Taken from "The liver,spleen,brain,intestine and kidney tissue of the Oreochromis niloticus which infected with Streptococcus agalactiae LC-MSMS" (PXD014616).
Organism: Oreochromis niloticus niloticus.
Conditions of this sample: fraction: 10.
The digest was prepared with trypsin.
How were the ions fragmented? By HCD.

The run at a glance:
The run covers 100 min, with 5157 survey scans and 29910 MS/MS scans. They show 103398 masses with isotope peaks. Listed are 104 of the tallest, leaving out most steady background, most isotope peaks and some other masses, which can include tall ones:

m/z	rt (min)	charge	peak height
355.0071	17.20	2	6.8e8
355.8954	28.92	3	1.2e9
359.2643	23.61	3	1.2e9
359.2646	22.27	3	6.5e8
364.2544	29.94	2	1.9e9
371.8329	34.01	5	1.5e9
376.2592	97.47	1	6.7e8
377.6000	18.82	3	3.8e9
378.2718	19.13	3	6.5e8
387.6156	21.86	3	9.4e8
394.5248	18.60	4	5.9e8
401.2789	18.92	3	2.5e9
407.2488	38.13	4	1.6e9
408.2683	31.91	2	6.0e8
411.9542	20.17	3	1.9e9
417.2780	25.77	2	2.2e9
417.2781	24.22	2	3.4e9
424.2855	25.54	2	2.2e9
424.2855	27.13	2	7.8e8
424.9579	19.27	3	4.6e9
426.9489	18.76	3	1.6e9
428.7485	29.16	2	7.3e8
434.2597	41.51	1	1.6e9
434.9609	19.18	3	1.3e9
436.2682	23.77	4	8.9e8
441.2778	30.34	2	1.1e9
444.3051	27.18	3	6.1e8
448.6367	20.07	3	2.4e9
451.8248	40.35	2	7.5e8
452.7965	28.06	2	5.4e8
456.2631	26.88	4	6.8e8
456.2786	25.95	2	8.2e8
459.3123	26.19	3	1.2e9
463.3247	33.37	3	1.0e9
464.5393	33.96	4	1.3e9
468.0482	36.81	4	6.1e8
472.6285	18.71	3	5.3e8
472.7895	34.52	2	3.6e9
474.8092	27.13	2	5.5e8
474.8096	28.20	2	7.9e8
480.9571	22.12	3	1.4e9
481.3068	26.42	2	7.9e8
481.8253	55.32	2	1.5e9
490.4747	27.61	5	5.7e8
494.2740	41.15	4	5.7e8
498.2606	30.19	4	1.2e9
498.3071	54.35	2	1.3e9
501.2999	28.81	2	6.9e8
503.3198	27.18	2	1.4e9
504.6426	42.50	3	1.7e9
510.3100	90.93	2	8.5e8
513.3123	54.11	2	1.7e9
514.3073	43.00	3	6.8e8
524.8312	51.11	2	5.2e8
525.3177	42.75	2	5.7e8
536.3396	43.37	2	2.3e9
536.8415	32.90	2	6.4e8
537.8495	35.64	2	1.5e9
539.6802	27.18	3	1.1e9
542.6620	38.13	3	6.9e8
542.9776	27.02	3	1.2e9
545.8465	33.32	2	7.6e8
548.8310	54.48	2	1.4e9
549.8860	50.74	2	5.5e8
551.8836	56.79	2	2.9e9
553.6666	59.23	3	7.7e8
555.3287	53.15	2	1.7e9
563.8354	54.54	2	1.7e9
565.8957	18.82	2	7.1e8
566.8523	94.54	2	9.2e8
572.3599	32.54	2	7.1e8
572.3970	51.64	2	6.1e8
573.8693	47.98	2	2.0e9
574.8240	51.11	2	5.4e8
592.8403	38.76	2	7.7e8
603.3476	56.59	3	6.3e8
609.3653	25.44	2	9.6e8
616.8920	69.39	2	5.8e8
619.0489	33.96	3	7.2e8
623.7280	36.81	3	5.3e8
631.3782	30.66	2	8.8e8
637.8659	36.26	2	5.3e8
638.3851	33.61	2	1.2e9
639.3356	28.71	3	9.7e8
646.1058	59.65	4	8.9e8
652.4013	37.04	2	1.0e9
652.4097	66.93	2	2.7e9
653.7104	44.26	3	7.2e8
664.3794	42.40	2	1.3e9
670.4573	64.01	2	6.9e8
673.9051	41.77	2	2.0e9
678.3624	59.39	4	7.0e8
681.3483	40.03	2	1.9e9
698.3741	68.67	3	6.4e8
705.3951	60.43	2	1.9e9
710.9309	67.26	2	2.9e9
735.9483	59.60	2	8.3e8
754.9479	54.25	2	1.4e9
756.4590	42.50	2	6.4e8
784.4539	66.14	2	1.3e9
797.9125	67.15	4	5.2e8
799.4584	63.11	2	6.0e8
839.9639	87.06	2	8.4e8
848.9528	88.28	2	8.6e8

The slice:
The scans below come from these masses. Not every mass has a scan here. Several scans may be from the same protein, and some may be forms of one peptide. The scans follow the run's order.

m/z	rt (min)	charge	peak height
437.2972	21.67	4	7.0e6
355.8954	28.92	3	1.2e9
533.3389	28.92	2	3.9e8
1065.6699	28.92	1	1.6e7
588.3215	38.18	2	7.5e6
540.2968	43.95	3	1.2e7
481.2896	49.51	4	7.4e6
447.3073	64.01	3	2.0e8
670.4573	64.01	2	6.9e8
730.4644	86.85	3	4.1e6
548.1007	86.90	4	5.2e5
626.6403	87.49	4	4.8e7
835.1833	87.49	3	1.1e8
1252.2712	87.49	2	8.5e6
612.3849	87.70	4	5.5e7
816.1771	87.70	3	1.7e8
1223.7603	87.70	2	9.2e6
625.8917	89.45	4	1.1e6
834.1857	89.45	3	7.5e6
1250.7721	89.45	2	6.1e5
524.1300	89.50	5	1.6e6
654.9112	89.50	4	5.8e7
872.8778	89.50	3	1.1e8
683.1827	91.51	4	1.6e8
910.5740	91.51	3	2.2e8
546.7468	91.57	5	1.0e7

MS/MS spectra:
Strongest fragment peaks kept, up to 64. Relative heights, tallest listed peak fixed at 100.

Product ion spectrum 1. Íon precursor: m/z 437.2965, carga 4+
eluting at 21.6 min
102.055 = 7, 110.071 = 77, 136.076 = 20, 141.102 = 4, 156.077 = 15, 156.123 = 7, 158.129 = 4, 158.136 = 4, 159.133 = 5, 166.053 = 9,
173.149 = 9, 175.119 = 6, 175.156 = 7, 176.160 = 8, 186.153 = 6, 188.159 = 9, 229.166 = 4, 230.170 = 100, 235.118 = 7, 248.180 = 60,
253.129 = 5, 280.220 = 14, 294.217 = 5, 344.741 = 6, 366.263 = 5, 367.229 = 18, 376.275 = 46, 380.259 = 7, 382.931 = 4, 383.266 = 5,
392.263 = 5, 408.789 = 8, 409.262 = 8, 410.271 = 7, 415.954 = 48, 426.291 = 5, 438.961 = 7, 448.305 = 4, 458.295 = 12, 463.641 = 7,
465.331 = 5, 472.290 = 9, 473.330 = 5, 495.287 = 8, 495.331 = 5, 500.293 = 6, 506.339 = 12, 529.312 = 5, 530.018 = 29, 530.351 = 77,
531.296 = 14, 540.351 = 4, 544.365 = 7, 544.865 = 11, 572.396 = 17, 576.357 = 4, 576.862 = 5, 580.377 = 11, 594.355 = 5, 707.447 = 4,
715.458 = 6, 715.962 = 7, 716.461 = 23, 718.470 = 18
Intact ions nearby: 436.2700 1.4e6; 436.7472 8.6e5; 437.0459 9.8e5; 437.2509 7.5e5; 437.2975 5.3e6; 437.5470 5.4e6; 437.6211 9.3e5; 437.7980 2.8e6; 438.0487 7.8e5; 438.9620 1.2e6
Match: (+229.16)-K(+229.16)TEK(+229.16)PVK(+229.16), likely, 70%
Ion assignments: {"376.275": "y1", "572.396": "y3", "465.331": "y4++", "580.377": "y6++", "294.217": "b1++", "344.741": "b2++", "409.262": "b3++", "392.263": "b4+++", "102.055": "immonium E", "230.170": "whole tag"}

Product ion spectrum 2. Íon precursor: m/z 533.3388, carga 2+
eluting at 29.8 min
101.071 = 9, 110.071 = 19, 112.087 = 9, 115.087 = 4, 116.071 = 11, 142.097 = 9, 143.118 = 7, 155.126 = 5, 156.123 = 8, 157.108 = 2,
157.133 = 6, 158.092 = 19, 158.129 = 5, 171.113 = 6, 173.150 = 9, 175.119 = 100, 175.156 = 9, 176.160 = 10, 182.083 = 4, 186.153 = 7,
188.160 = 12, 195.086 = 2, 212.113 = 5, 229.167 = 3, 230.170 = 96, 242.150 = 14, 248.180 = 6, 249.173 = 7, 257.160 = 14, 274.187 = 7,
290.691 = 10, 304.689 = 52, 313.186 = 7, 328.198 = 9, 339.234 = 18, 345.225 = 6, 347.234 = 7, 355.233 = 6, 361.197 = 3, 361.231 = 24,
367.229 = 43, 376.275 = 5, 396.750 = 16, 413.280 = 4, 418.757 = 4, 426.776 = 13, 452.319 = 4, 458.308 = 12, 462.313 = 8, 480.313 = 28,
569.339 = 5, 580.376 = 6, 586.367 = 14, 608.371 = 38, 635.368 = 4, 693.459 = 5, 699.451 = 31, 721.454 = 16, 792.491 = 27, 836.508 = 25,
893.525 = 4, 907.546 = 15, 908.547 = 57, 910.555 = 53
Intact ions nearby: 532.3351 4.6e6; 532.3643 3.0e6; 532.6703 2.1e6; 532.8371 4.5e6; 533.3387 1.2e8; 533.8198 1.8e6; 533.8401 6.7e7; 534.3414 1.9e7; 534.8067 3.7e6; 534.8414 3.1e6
Match: (+229.16)-HLQLAVR, near certain, 99%
Ion assignments: {"175.119": "y1", "274.187": "y2", "345.225": "y3", "458.308": "y4", "586.367": "y5", "699.451": "y6", "367.229": "b1", "480.313": "b2", "608.371": "b3", "721.454": "b4", "361.231": "b4++", "792.491": "b5", "396.750": "b5++", "157.108": "y1-H2O", "158.092": "y1-NH3", "257.160": "y2-NH3", "328.198": "y3-NH3", "569.339": "y5-NH3", "339.234": "a1", "452.319": "a2", "580.376": "a3", "693.459": "a4", "143.118": "int. AV-CO", "171.113": "int. AV", "242.150": "int. LQ", "313.186": "int. QLA", "355.233": "int. LQL", "101.071": "immonium Q", "110.071": "immonium H", "112.087": "immonium R-NH3", "230.170": "whole tag"}

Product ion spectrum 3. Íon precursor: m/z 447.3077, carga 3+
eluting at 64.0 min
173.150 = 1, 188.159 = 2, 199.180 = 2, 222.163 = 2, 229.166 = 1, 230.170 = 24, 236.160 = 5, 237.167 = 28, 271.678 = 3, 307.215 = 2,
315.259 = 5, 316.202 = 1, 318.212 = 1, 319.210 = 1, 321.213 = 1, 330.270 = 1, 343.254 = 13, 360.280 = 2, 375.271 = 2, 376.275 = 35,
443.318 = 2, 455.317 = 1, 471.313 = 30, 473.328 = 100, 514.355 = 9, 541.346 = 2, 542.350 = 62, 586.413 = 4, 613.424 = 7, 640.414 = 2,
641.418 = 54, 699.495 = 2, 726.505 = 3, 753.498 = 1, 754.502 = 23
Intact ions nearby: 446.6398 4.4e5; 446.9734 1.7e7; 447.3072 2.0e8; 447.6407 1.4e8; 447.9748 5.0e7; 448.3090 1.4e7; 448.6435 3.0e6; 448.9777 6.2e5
Match: (+229.16)-IQAVLLPK(+229.16), near certain, 99%
Ion assignments: {"376.275": "y1", "473.328": "y2", "237.167": "y2++", "586.413": "y3", "699.495": "y4", "343.254": "b1", "471.313": "b2", "542.350": "b3", "641.418": "b4", "754.502": "b5", "455.317": "y2-H2O", "315.259": "a1", "443.318": "a2", "514.355": "a3", "613.424": "a4", "726.505": "a5", "230.170": "whole tag"}

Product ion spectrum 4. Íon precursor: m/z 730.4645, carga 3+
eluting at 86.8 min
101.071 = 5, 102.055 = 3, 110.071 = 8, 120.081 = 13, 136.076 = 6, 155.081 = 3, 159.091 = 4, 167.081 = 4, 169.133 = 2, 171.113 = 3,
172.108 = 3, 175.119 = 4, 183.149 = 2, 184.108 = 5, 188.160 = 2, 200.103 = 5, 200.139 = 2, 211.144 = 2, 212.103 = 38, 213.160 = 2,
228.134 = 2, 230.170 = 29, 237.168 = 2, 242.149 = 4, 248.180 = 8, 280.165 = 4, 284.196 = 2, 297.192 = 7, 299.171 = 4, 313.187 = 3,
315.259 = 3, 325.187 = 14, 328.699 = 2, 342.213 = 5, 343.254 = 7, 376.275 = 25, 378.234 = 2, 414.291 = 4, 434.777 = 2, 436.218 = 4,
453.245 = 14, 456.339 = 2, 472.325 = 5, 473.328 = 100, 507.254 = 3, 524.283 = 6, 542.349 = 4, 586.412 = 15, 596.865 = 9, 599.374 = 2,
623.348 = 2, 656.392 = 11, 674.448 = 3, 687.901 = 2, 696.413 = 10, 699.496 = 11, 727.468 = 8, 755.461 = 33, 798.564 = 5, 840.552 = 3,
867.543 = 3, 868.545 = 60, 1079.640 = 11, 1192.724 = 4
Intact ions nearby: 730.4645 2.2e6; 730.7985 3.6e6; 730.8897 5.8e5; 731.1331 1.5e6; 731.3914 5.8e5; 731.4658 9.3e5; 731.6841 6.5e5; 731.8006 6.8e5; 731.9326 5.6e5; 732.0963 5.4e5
Relative to scan 3, the neutral mass is about 849.47 Da heavier. The peaks in common include that scan's b1, y1, y2, y2++, y3 and y4.
Match: (+229.16)-IAQGGVLPNIQAVLLPK(+229.16), near certain, 99%
Ion assignments: {"376.275": "y1", "473.328": "y2", "237.168": "y2++", "586.412": "y3", "699.496": "y4", "798.564": "y5", "343.254": "b1", "414.291": "b2", "542.349": "b3", "599.374": "b4", "656.392": "b5", "755.461": "b6", "868.545": "b7", "1079.640": "b9", "1192.724": "b10", "315.259": "a1", "727.468": "a6", "840.552": "a7", "171.113": "int. AV", "172.108": "int. AQ-CO", "183.149": "int. LP-CO", "184.108": "int. PN-CO", "200.103": "int. AQ", "200.139": "int. NI-CO", "211.144": "int. LP", "212.103": "int. PN", "213.160": "int. VL", "228.134": "int. NI", "242.149": "int. IQ", "284.196": "int. AVL", "299.171": "int. QAV", "313.187": "int. IQA", "325.187": "int. LPN", "453.245": "int. PNIQ", "524.283": "int. PNIQA", "623.348": "int. PNIQAV", "101.071": "immonium Q", "230.170": "whole tag"}

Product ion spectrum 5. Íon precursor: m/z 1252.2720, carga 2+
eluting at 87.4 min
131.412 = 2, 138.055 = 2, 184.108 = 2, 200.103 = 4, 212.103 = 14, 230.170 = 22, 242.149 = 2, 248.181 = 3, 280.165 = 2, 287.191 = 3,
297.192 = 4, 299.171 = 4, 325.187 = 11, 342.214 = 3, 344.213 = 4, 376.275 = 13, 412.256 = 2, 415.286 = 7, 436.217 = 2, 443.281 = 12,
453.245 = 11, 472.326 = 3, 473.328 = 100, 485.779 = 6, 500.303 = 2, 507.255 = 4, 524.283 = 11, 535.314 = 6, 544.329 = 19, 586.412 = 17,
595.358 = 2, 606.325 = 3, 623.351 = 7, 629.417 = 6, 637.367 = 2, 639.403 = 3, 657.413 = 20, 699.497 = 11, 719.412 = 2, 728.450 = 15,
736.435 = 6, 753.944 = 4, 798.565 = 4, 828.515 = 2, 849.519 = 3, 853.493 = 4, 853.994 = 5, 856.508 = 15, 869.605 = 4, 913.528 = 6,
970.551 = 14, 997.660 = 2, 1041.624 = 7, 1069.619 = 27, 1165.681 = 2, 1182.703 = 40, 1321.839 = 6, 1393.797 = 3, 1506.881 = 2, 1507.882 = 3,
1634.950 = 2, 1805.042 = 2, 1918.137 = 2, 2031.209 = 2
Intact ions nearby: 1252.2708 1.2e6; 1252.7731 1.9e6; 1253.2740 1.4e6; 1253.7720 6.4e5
Against scan 4, this peptide measures about 314.16 Da heavier. The peaks in common include scan 4's y1, y2, y3, y4 and y5. Shifted by that mass: scan 4's b1 to 657.413 (b5 here), b2 to 728.450 (b6 here), b3 to 856.508 (b7 here), b4 to 913.528 (b8 here), b5 to 970.551 (b9 here).
Match: (+229.16)-GGVTIAQGGVLPNIQAVLLPK(+229.16), near certain, 99%
Ion assignments: {"376.275": "y1", "473.328": "y2", "586.412": "y3", "699.497": "y4", "798.565": "y5", "869.605": "y6", "997.660": "y7", "1321.839": "y10", "287.191": "b1", "344.213": "b2", "443.281": "b3", "544.329": "b4", "657.413": "b5", "728.450": "b6", "856.508": "b7", "913.528": "b8", "970.551": "b9", "1069.619": "b10", "1182.703": "b11", "1393.797": "b13", "1506.881": "b14", "1634.950": "b15", "1805.042": "b17", "1918.137": "b18", "2031.209": "b19", "639.403": "b5-H2O", "1165.681": "b11-NH3", "415.286": "a3", "629.417": "a5", "828.515": "a7", "1041.624": "a10", "184.108": "int. PN-CO", "200.103": "int. AQ", "212.103": "int. PN", "242.149": "int. IQ", "299.171": "int. QAV", "325.187": "int. LPN", "412.256": "int. IQAV", "453.245": "int. PNIQ", "524.283": "int. PNIQA", "623.351": "int. PNIQAV", "230.170": "whole tag", "1507.882": "b14 13C"}

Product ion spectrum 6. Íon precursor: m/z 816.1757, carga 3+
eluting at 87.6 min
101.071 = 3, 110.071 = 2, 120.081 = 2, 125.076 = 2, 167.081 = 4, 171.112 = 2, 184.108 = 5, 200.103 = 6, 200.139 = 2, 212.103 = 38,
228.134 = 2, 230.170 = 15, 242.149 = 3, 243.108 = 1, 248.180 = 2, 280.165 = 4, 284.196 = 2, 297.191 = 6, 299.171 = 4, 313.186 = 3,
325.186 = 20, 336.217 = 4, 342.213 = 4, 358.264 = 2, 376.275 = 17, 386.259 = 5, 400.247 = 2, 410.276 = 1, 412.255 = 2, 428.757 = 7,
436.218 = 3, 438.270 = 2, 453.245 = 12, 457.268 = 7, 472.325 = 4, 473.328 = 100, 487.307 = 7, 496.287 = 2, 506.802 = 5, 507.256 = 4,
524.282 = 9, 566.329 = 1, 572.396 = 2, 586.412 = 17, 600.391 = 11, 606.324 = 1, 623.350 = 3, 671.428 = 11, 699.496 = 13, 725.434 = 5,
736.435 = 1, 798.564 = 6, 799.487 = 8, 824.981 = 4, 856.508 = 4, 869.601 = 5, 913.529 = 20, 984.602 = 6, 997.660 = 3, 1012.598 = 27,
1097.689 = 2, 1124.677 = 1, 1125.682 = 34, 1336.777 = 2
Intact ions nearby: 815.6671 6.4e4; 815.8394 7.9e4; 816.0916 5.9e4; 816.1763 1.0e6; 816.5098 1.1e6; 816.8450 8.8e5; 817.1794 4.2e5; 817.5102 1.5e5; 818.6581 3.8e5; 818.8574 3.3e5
Against scan 5, this peptide measures about 57.02 Da lighter. Recurring here: that scan's y1, y2, y3, y4, y5, y6 and y7. Shifted by that mass: that scan's b3 to 386.259 (b2 here), b4 to 487.307 (b3 here), b5 to 600.391 (b4 here), b6 to 671.428 (b5 here), b7 to 799.487 (b6 here).
Match: (+229.16)-GVTIAQGGVLPNIQAVLLPK(+229.16), near certain, 99%
Ion assignments: {"376.275": "y1", "473.328": "y2", "586.412": "y3", "699.496": "y4", "798.564": "y5", "869.601": "y6", "997.660": "y7", "386.259": "b2", "487.307": "b3", "600.391": "b4", "671.428": "b5", "799.487": "b6", "856.508": "b7", "913.529": "b8", "1012.598": "b9", "1125.682": "b10", "1336.777": "b12", "358.264": "a2", "572.396": "a4", "984.602": "a9", "1097.689": "a10", "171.112": "int. AV", "184.108": "int. PN-CO", "200.103": "int. AQ", "200.139": "int. NI-CO", "212.103": "int. PN", "228.134": "int. NI", "242.149": "int. IQ", "243.108": "int. QGG", "284.196": "int. AVL", "299.171": "int. QAV", "313.186": "int. IAQ", "325.186": "int. LPN", "412.255": "int. IQAV", "438.270": "int. LPNI", "453.245": "int. PNIQ", "524.282": "int. PNIQA", "623.350": "int. PNIQAV", "101.071": "immonium Q", "230.170": "whole tag"}

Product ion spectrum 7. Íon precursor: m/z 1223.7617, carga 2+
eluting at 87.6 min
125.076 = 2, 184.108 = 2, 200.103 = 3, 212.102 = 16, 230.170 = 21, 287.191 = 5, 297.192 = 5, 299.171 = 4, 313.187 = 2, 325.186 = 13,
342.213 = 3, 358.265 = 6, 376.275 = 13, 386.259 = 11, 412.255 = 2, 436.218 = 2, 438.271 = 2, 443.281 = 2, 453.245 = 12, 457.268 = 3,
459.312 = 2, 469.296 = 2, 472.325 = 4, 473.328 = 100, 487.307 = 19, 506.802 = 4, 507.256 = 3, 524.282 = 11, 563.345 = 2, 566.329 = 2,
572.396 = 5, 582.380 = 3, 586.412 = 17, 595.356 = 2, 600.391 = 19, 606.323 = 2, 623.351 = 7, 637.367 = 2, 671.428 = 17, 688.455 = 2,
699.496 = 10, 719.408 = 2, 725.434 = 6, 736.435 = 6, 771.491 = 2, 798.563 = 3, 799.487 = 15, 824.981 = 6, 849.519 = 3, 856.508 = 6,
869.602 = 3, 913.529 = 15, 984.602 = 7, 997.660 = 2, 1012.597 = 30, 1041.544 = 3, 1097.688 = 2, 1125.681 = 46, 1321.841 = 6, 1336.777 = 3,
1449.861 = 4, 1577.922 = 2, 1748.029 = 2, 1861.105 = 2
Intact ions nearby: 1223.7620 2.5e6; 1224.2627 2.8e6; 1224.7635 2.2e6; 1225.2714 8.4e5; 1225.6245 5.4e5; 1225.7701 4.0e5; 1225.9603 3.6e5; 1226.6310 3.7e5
Same neutral mass as scan 6, at another charge and at about the same time. Shared peaks include that scan's b12, y1, y2, y3, y4, y5, y6 and y7.
Match: (+229.16)-GVTIAQGGVLPNIQAVLLPK(+229.16), near certain, 99%
Ion assignments: {"376.275": "y1", "473.328": "y2", "586.412": "y3", "699.496": "y4", "798.563": "y5", "869.602": "y6", "997.660": "y7", "1321.841": "y10", "287.191": "b1", "386.259": "b2", "487.307": "b3", "600.391": "b4", "671.428": "b5", "799.487": "b6", "856.508": "b7", "913.529": "b8", "1012.597": "b9", "1125.681": "b10", "1336.777": "b12", "1449.861": "b13", "1577.922": "b14", "1748.029": "b16", "1861.105": "b17", "469.296": "b3-H2O", "582.380": "b4-H2O", "358.265": "a2", "459.312": "a3", "572.396": "a4", "771.491": "a6", "984.602": "a9", "1097.688": "a10", "184.108": "int. PN-CO", "200.103": "int. AQ", "212.102": "int. PN", "299.171": "int. QAV", "313.187": "int. IAQ", "325.186": "int. LPN", "412.255": "int. IQAV", "438.271": "int. LPNI", "453.245": "int. PNIQ", "524.282": "int. PNIQA", "623.351": "int. PNIQAV", "230.170": "whole tag"}

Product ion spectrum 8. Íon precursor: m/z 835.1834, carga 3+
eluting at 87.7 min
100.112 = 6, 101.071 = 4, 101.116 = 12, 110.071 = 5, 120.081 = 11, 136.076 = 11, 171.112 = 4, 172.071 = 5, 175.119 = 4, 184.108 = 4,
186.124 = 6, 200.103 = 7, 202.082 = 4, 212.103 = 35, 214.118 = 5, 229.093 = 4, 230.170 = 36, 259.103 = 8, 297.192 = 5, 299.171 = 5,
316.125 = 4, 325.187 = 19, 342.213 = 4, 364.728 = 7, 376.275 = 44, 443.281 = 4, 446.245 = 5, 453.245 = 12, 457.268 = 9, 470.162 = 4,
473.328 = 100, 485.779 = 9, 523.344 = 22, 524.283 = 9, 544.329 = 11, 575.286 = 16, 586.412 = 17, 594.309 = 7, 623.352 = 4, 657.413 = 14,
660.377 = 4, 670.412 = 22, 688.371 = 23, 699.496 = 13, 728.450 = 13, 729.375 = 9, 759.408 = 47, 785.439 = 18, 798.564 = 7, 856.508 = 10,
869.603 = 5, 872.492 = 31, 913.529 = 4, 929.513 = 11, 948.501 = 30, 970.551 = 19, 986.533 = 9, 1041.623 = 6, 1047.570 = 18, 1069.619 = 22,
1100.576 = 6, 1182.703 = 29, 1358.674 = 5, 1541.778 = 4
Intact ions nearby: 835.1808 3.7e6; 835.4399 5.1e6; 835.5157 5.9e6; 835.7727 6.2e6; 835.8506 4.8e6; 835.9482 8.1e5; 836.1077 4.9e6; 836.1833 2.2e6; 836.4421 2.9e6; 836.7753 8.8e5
The same neutral mass as scan 5, in a different charge state and at about the same time. Recurring here: scan 5's b10, b11, y1, y2, y3, y4, y5 and y6.
Match: (+229.16)-GGVTIAQGGVLPNIQAVLLPK(+229.16), near certain, 99%
Ion assignments: {"376.275": "y1", "473.328": "y2", "586.412": "y3", "699.496": "y4", "798.564": "y5", "869.603": "y6", "443.281": "b3", "544.329": "b4", "657.413": "b5", "728.450": "b6", "856.508": "b7", "913.529": "b8", "970.551": "b9", "1069.619": "b10", "1182.703": "b11", "1041.623": "a10", "214.118": "int. GGV", "299.171": "int. QAV", "325.187": "int. LPN", "453.245": "int. PNIQ", "524.283": "int. PNIQA", "623.352": "int. PNIQAV", "101.071": "immonium Q", "230.170": "whole tag"}

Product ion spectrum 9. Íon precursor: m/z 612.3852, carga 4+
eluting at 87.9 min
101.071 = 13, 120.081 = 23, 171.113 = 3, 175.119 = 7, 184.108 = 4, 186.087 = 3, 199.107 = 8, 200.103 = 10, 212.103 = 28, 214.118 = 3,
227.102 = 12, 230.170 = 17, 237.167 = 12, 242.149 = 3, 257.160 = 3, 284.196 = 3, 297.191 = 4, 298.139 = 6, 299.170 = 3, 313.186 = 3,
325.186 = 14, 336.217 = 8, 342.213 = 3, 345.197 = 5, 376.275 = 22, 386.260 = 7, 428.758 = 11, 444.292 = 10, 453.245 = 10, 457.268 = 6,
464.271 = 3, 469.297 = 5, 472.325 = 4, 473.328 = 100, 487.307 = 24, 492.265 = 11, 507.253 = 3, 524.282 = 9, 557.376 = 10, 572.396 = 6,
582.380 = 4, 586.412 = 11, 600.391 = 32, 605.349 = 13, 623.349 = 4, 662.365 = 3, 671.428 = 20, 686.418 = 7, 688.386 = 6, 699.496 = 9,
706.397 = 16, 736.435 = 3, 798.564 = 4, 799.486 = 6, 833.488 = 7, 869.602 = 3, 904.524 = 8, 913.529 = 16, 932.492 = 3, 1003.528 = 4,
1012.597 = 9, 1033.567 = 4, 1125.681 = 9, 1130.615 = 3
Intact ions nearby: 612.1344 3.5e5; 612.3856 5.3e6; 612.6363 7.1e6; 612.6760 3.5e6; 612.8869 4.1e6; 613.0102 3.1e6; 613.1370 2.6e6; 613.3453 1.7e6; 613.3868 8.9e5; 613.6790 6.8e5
The same neutral mass as scan 7, in a different charge state and at about the same time. The peaks in common include scan 7's b9, b10, y1, y2, y3, y4, y5 and y6.
Match: (+229.16)-GVTIAQGGVLPNIQAVLLPK(+229.16), near certain, 99%
Ion assignments: {"376.275": "y1", "473.328": "y2", "237.167": "y2++", "586.412": "y3", "699.496": "y4", "798.564": "y5", "869.602": "y6", "386.260": "b2", "487.307": "b3", "600.391": "b4", "671.428": "b5", "799.486": "b6", "913.529": "b8", "1012.597": "b9", "1125.681": "b10", "469.297": "b3-H2O", "582.380": "b4-H2O", "572.396": "a4", "171.113": "int. AV", "184.108": "int. PN-CO", "186.087": "int. QG", "200.103": "int. AQ", "212.103": "int. PN", "214.118": "int. GGV", "242.149": "int. IQ", "284.196": "int. AVL", "299.170": "int. QAV", "313.186": "int. IAQ", "325.186": "int. LPN", "453.245": "int. PNIQ", "524.282": "int. PNIQA", "623.349": "int. PNIQAV", "101.071": "immonium Q", "230.170": "whole tag"}

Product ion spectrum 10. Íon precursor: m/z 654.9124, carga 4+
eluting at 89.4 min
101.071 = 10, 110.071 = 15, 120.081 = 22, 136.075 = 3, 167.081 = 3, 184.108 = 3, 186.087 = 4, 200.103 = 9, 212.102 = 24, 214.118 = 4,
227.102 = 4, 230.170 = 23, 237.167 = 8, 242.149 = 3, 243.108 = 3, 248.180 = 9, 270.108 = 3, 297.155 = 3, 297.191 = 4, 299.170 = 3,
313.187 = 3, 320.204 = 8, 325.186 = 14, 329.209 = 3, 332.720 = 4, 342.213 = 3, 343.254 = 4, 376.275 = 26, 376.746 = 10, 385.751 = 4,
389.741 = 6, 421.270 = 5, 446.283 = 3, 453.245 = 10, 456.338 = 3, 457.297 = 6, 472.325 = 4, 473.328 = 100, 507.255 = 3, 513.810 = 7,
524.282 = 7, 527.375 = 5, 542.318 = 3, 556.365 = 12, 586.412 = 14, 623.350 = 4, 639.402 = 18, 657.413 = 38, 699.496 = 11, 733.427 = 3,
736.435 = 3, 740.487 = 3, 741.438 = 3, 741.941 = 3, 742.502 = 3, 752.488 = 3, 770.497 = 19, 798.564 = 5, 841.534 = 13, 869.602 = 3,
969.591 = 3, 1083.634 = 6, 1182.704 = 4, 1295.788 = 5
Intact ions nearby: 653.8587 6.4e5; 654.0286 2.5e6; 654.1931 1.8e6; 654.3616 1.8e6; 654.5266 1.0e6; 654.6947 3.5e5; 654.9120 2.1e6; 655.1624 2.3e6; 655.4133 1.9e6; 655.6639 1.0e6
Compared with scan 5, this peptide measures about 113.09 Da heavier. Shared peaks include scan 5's y1, y2, y3, y4, y5 and y6. Shifted by that mass: that scan's b2 to 457.297 (b3 here), b3 to 556.365 (b4 here), b4 to 657.413 (b5 here), b5 to 770.497 (b6 here), b6 to 841.534 (b7 here).
Match: (+229.16)-LGGVTIAQGGVLPNIQAVLLPK(+229.16), near certain, 99%
Ion assignments: {"376.275": "y1", "473.328": "y2", "237.167": "y2++", "586.412": "y3", "699.496": "y4", "798.564": "y5", "869.602": "y6", "343.254": "b1", "457.297": "b3", "556.365": "b4", "657.413": "b5", "770.497": "b6", "841.534": "b7", "969.591": "b8", "1083.634": "b10", "1182.704": "b11", "1295.788": "b12", "639.402": "b5-H2O", "752.488": "b6-H2O", "742.502": "a6", "184.108": "int. PN-CO", "186.087": "int. QG", "200.103": "int. AQ", "212.102": "int. PN", "214.118": "int. GGV", "242.149": "int. IQ", "243.108": "int. QGG", "299.170": "int. QAV", "313.187": "int. IAQ", "325.186": "int. LPN", "453.245": "int. PNIQ", "524.282": "int. PNIQA", "623.350": "int. PNIQAV", "101.071": "immonium Q", "230.170": "whole tag"}

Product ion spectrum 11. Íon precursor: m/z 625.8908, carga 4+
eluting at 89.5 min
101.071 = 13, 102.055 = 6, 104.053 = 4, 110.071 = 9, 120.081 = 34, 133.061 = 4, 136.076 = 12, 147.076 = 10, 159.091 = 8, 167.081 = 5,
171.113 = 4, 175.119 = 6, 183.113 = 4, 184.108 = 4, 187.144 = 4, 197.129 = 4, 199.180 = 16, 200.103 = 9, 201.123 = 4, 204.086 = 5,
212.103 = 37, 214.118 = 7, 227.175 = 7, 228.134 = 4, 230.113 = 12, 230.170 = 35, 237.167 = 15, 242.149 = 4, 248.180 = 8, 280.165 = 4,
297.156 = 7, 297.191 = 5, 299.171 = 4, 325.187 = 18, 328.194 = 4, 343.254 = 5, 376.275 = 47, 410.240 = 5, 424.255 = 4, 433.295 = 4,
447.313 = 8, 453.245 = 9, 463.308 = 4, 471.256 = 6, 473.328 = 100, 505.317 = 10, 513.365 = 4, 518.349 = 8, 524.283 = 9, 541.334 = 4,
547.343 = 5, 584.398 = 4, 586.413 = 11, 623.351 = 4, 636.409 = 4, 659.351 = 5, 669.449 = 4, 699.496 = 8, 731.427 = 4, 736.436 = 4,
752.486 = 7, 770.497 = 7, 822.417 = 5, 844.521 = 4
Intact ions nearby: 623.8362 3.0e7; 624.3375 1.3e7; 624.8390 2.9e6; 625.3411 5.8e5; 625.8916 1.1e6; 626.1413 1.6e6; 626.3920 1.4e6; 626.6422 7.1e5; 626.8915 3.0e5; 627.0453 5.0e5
Relative to scan 8, this peptide measures about 2.99 Da lighter. The peaks in common include scan 8's y1, y2, y3 and y4. Moved by the same mass: scan 8's b4 to 541.334 (b6 here).
Match: LLGGVTIAQGGVLPNIQAVLLPK(+229.16), very likely, 90%
Ion assignments: {"376.275": "y1", "473.328": "y2", "237.167": "y2++", "586.413": "y3", "699.496": "y4", "227.175": "b2", "541.334": "b6", "636.409": "b7-H2O", "199.180": "a2", "214.118": "int. GGV", "228.134": "int. LGG", "299.171": "int. QAV", "325.187": "int. LPN", "424.255": "int. VLPN", "453.245": "int. PNIQ", "524.283": "int. PNIQA", "623.351": "int. PNIQAV", "101.071": "immonium Q", "230.170": "whole tag"}

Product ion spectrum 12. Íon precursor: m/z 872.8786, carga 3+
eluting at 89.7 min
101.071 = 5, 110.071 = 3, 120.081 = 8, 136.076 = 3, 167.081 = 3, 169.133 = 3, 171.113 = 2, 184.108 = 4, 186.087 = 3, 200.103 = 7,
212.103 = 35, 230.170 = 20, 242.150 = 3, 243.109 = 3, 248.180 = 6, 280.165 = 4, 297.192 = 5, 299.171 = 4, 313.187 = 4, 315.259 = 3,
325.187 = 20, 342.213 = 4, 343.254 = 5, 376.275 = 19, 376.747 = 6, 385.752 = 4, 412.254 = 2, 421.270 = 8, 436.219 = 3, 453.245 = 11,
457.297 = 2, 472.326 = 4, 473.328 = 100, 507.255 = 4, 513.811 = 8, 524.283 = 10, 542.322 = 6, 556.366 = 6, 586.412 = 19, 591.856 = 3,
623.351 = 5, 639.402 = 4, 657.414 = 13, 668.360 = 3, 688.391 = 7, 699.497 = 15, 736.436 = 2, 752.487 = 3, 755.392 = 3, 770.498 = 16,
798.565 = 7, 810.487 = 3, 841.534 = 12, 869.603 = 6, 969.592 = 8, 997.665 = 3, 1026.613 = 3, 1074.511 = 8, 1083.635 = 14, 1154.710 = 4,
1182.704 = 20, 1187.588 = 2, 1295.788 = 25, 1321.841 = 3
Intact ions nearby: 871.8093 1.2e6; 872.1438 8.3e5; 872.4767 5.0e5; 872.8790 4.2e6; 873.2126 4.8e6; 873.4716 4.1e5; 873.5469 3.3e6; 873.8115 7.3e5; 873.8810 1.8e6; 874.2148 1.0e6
Same neutral mass as scan 10, at another charge and at about the same time. Recurring here: scan 10's b11, b12, y1, y2, y3, y4, y5 and y6.
Match: (+229.16)-LGGVTIAQGGVLPNIQAVLLPK(+229.16), near certain, 99%
Ion assignments: {"376.275": "y1", "473.328": "y2", "586.412": "y3", "699.497": "y4", "798.565": "y5", "869.603": "y6", "997.665": "y7", "1321.841": "y10", "343.254": "b1", "457.297": "b3", "556.366": "b4", "657.414": "b5", "770.498": "b6", "841.534": "b7", "969.592": "b8", "1026.613": "b9", "1083.635": "b10", "1182.704": "b11", "1295.788": "b12", "639.402": "b5-H2O", "752.487": "b6-H2O", "315.259": "a1", "1154.710": "a11", "171.113": "int. AV", "184.108": "int. PN-CO", "186.087": "int. QG", "200.103": "int. AQ", "212.103": "int. PN", "242.150": "int. IQ", "243.109": "int. QGG", "299.171": "int. QAV", "313.187": "int. IAQ", "325.187": "int. LPN", "412.254": "int. IQAV", "453.245": "int. PNIQ", "524.283": "int. PNIQA", "623.351": "int. PNIQAV", "101.071": "immonium Q", "230.170": "whole tag"}

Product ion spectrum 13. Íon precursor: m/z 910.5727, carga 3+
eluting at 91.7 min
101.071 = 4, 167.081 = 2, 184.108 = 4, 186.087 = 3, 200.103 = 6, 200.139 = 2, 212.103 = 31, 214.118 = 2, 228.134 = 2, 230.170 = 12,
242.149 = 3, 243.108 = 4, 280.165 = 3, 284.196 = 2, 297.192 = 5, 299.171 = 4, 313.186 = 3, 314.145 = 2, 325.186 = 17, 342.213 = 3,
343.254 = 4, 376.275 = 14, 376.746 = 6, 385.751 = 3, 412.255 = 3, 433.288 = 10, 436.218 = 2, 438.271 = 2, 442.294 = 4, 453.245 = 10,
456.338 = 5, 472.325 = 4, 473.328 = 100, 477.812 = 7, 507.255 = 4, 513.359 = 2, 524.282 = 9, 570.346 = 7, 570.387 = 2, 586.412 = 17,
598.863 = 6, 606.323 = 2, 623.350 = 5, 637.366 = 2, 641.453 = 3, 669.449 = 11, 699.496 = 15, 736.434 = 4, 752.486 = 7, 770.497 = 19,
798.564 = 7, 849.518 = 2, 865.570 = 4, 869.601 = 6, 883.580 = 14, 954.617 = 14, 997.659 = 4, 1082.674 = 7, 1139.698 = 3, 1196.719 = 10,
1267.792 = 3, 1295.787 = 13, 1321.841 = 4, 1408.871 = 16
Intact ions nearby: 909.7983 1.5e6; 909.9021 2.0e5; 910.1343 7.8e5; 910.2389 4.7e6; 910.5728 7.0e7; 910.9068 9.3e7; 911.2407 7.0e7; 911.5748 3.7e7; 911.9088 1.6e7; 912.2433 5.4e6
Compared with scan 11, this peptide measures about 229.16 Da heavier. The peaks in common include scan 11's y1, y2, y3 and y4. Shifted by that mass: that scan's b2 to 456.338, b6 to 770.497.
Match: (+229.16)-LLGGVTIAQGGVLPNIQAVLLPK(+229.16), near certain, 99%
Ion assignments: {"376.275": "y1", "473.328": "y2", "586.412": "y3", "699.496": "y4", "798.564": "y5", "869.601": "y6", "997.659": "y7", "1321.841": "y10", "343.254": "b1", "456.338": "b2", "513.359": "b3", "570.387": "b4", "669.449": "b5", "770.497": "b6", "883.580": "b7", "954.617": "b8", "1082.674": "b9", "1139.698": "b10", "1196.719": "b11", "1295.787": "b12", "1408.871": "b13", "752.486": "b6-H2O", "865.570": "b7-H2O", "641.453": "a5", "1267.792": "a12", "184.108": "int. PN-CO", "186.087": "int. QG", "200.103": "int. AQ", "200.139": "int. NI-CO", "212.103": "int. PN", "214.118": "int. GGV", "228.134": "int. NI", "242.149": "int. IQ", "243.108": "int. QGG", "284.196": "int. AVL", "299.171": "int. QAV", "313.186": "int. IAQ", "314.145": "int. AQGG", "325.186": "int. LPN", "412.255": "int. IQAV", "438.271": "int. LPNI", "453.245": "int. PNIQ", "524.282": "int. PNIQA", "623.350": "int. PNIQAV", "101.071": "immonium Q", "230.170": "whole tag"}

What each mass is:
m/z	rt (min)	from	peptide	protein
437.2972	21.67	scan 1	(+229.16)-K(+229.16)TEK(+229.16)PVK(+229.16) (uncertain)	Histone H2B (I3K8S3), if the peptide is right
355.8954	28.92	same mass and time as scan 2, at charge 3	(+229.16)-HLQLAVR	Histone H2B (I3K8S3)
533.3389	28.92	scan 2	(+229.16)-HLQLAVR	Histone H2B (I3K8S3)
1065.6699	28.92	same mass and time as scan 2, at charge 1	(+229.16)-HLQLAVR	Histone H2B (I3K8S3)
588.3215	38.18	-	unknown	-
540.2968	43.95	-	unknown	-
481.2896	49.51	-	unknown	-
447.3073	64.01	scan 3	(+229.16)-IQAVLLPK(+229.16)	Histone H2B (I3K8S3)
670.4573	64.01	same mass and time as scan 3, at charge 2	(+229.16)-IQAVLLPK(+229.16)	Histone H2B (I3K8S3)
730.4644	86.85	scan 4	(+229.16)-IAQGGVLPNIQAVLLPK(+229.16)	Histone H2B (I3K8S3)
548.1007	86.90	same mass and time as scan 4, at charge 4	(+229.16)-IAQGGVLPNIQAVLLPK(+229.16)	Histone H2B (I3K8S3)
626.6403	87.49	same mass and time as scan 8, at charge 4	(+229.16)-GGVTIAQGGVLPNIQAVLLPK(+229.16)	Histone H2B (I3K8S3)
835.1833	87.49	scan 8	(+229.16)-GGVTIAQGGVLPNIQAVLLPK(+229.16)	Histone H2B (I3K8S3)
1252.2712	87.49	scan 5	(+229.16)-GGVTIAQGGVLPNIQAVLLPK(+229.16)	Histone H2B (I3K8S3)
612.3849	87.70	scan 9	(+229.16)-GVTIAQGGVLPNIQAVLLPK(+229.16)	Histone H2B (I3K8S3)
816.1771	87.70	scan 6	(+229.16)-GVTIAQGGVLPNIQAVLLPK(+229.16)	Histone H2B (I3K8S3)
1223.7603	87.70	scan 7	(+229.16)-GVTIAQGGVLPNIQAVLLPK(+229.16)	Histone H2B (I3K8S3)
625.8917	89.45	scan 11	LLGGVTIAQGGVLPNIQAVLLPK(+229.16)	Histone H2B (I3K8S3)
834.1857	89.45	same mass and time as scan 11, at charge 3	LLGGVTIAQGGVLPNIQAVLLPK(+229.16)	Histone H2B (I3K8S3)
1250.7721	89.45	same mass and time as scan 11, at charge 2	LLGGVTIAQGGVLPNIQAVLLPK(+229.16)	Histone H2B (I3K8S3)
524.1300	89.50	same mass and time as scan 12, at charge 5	(+229.16)-LGGVTIAQGGVLPNIQAVLLPK(+229.16)	Histone H2B (I3K8S3)
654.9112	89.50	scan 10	(+229.16)-LGGVTIAQGGVLPNIQAVLLPK(+229.16)	Histone H2B (I3K8S3)
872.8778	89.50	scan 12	(+229.16)-LGGVTIAQGGVLPNIQAVLLPK(+229.16)	Histone H2B (I3K8S3)
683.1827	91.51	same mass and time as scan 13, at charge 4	(+229.16)-LLGGVTIAQGGVLPNIQAVLLPK(+229.16)	Histone H2B (I3K8S3)
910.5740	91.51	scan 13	(+229.16)-LLGGVTIAQGGVLPNIQAVLLPK(+229.16)	Histone H2B (I3K8S3)
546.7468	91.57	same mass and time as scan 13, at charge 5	(+229.16)-LLGGVTIAQGGVLPNIQAVLLPK(+229.16)	Histone H2B (I3K8S3)

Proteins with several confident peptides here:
- Scans 2, 3, 4, 5, 6, 7, 8, 9, 10, 11, 12 and 13: 7 peptides of Histone H2B (I3K8S3). These scans cover residues 204-210 and 218-240 of its 249 residues. Scan 1 may belong here too.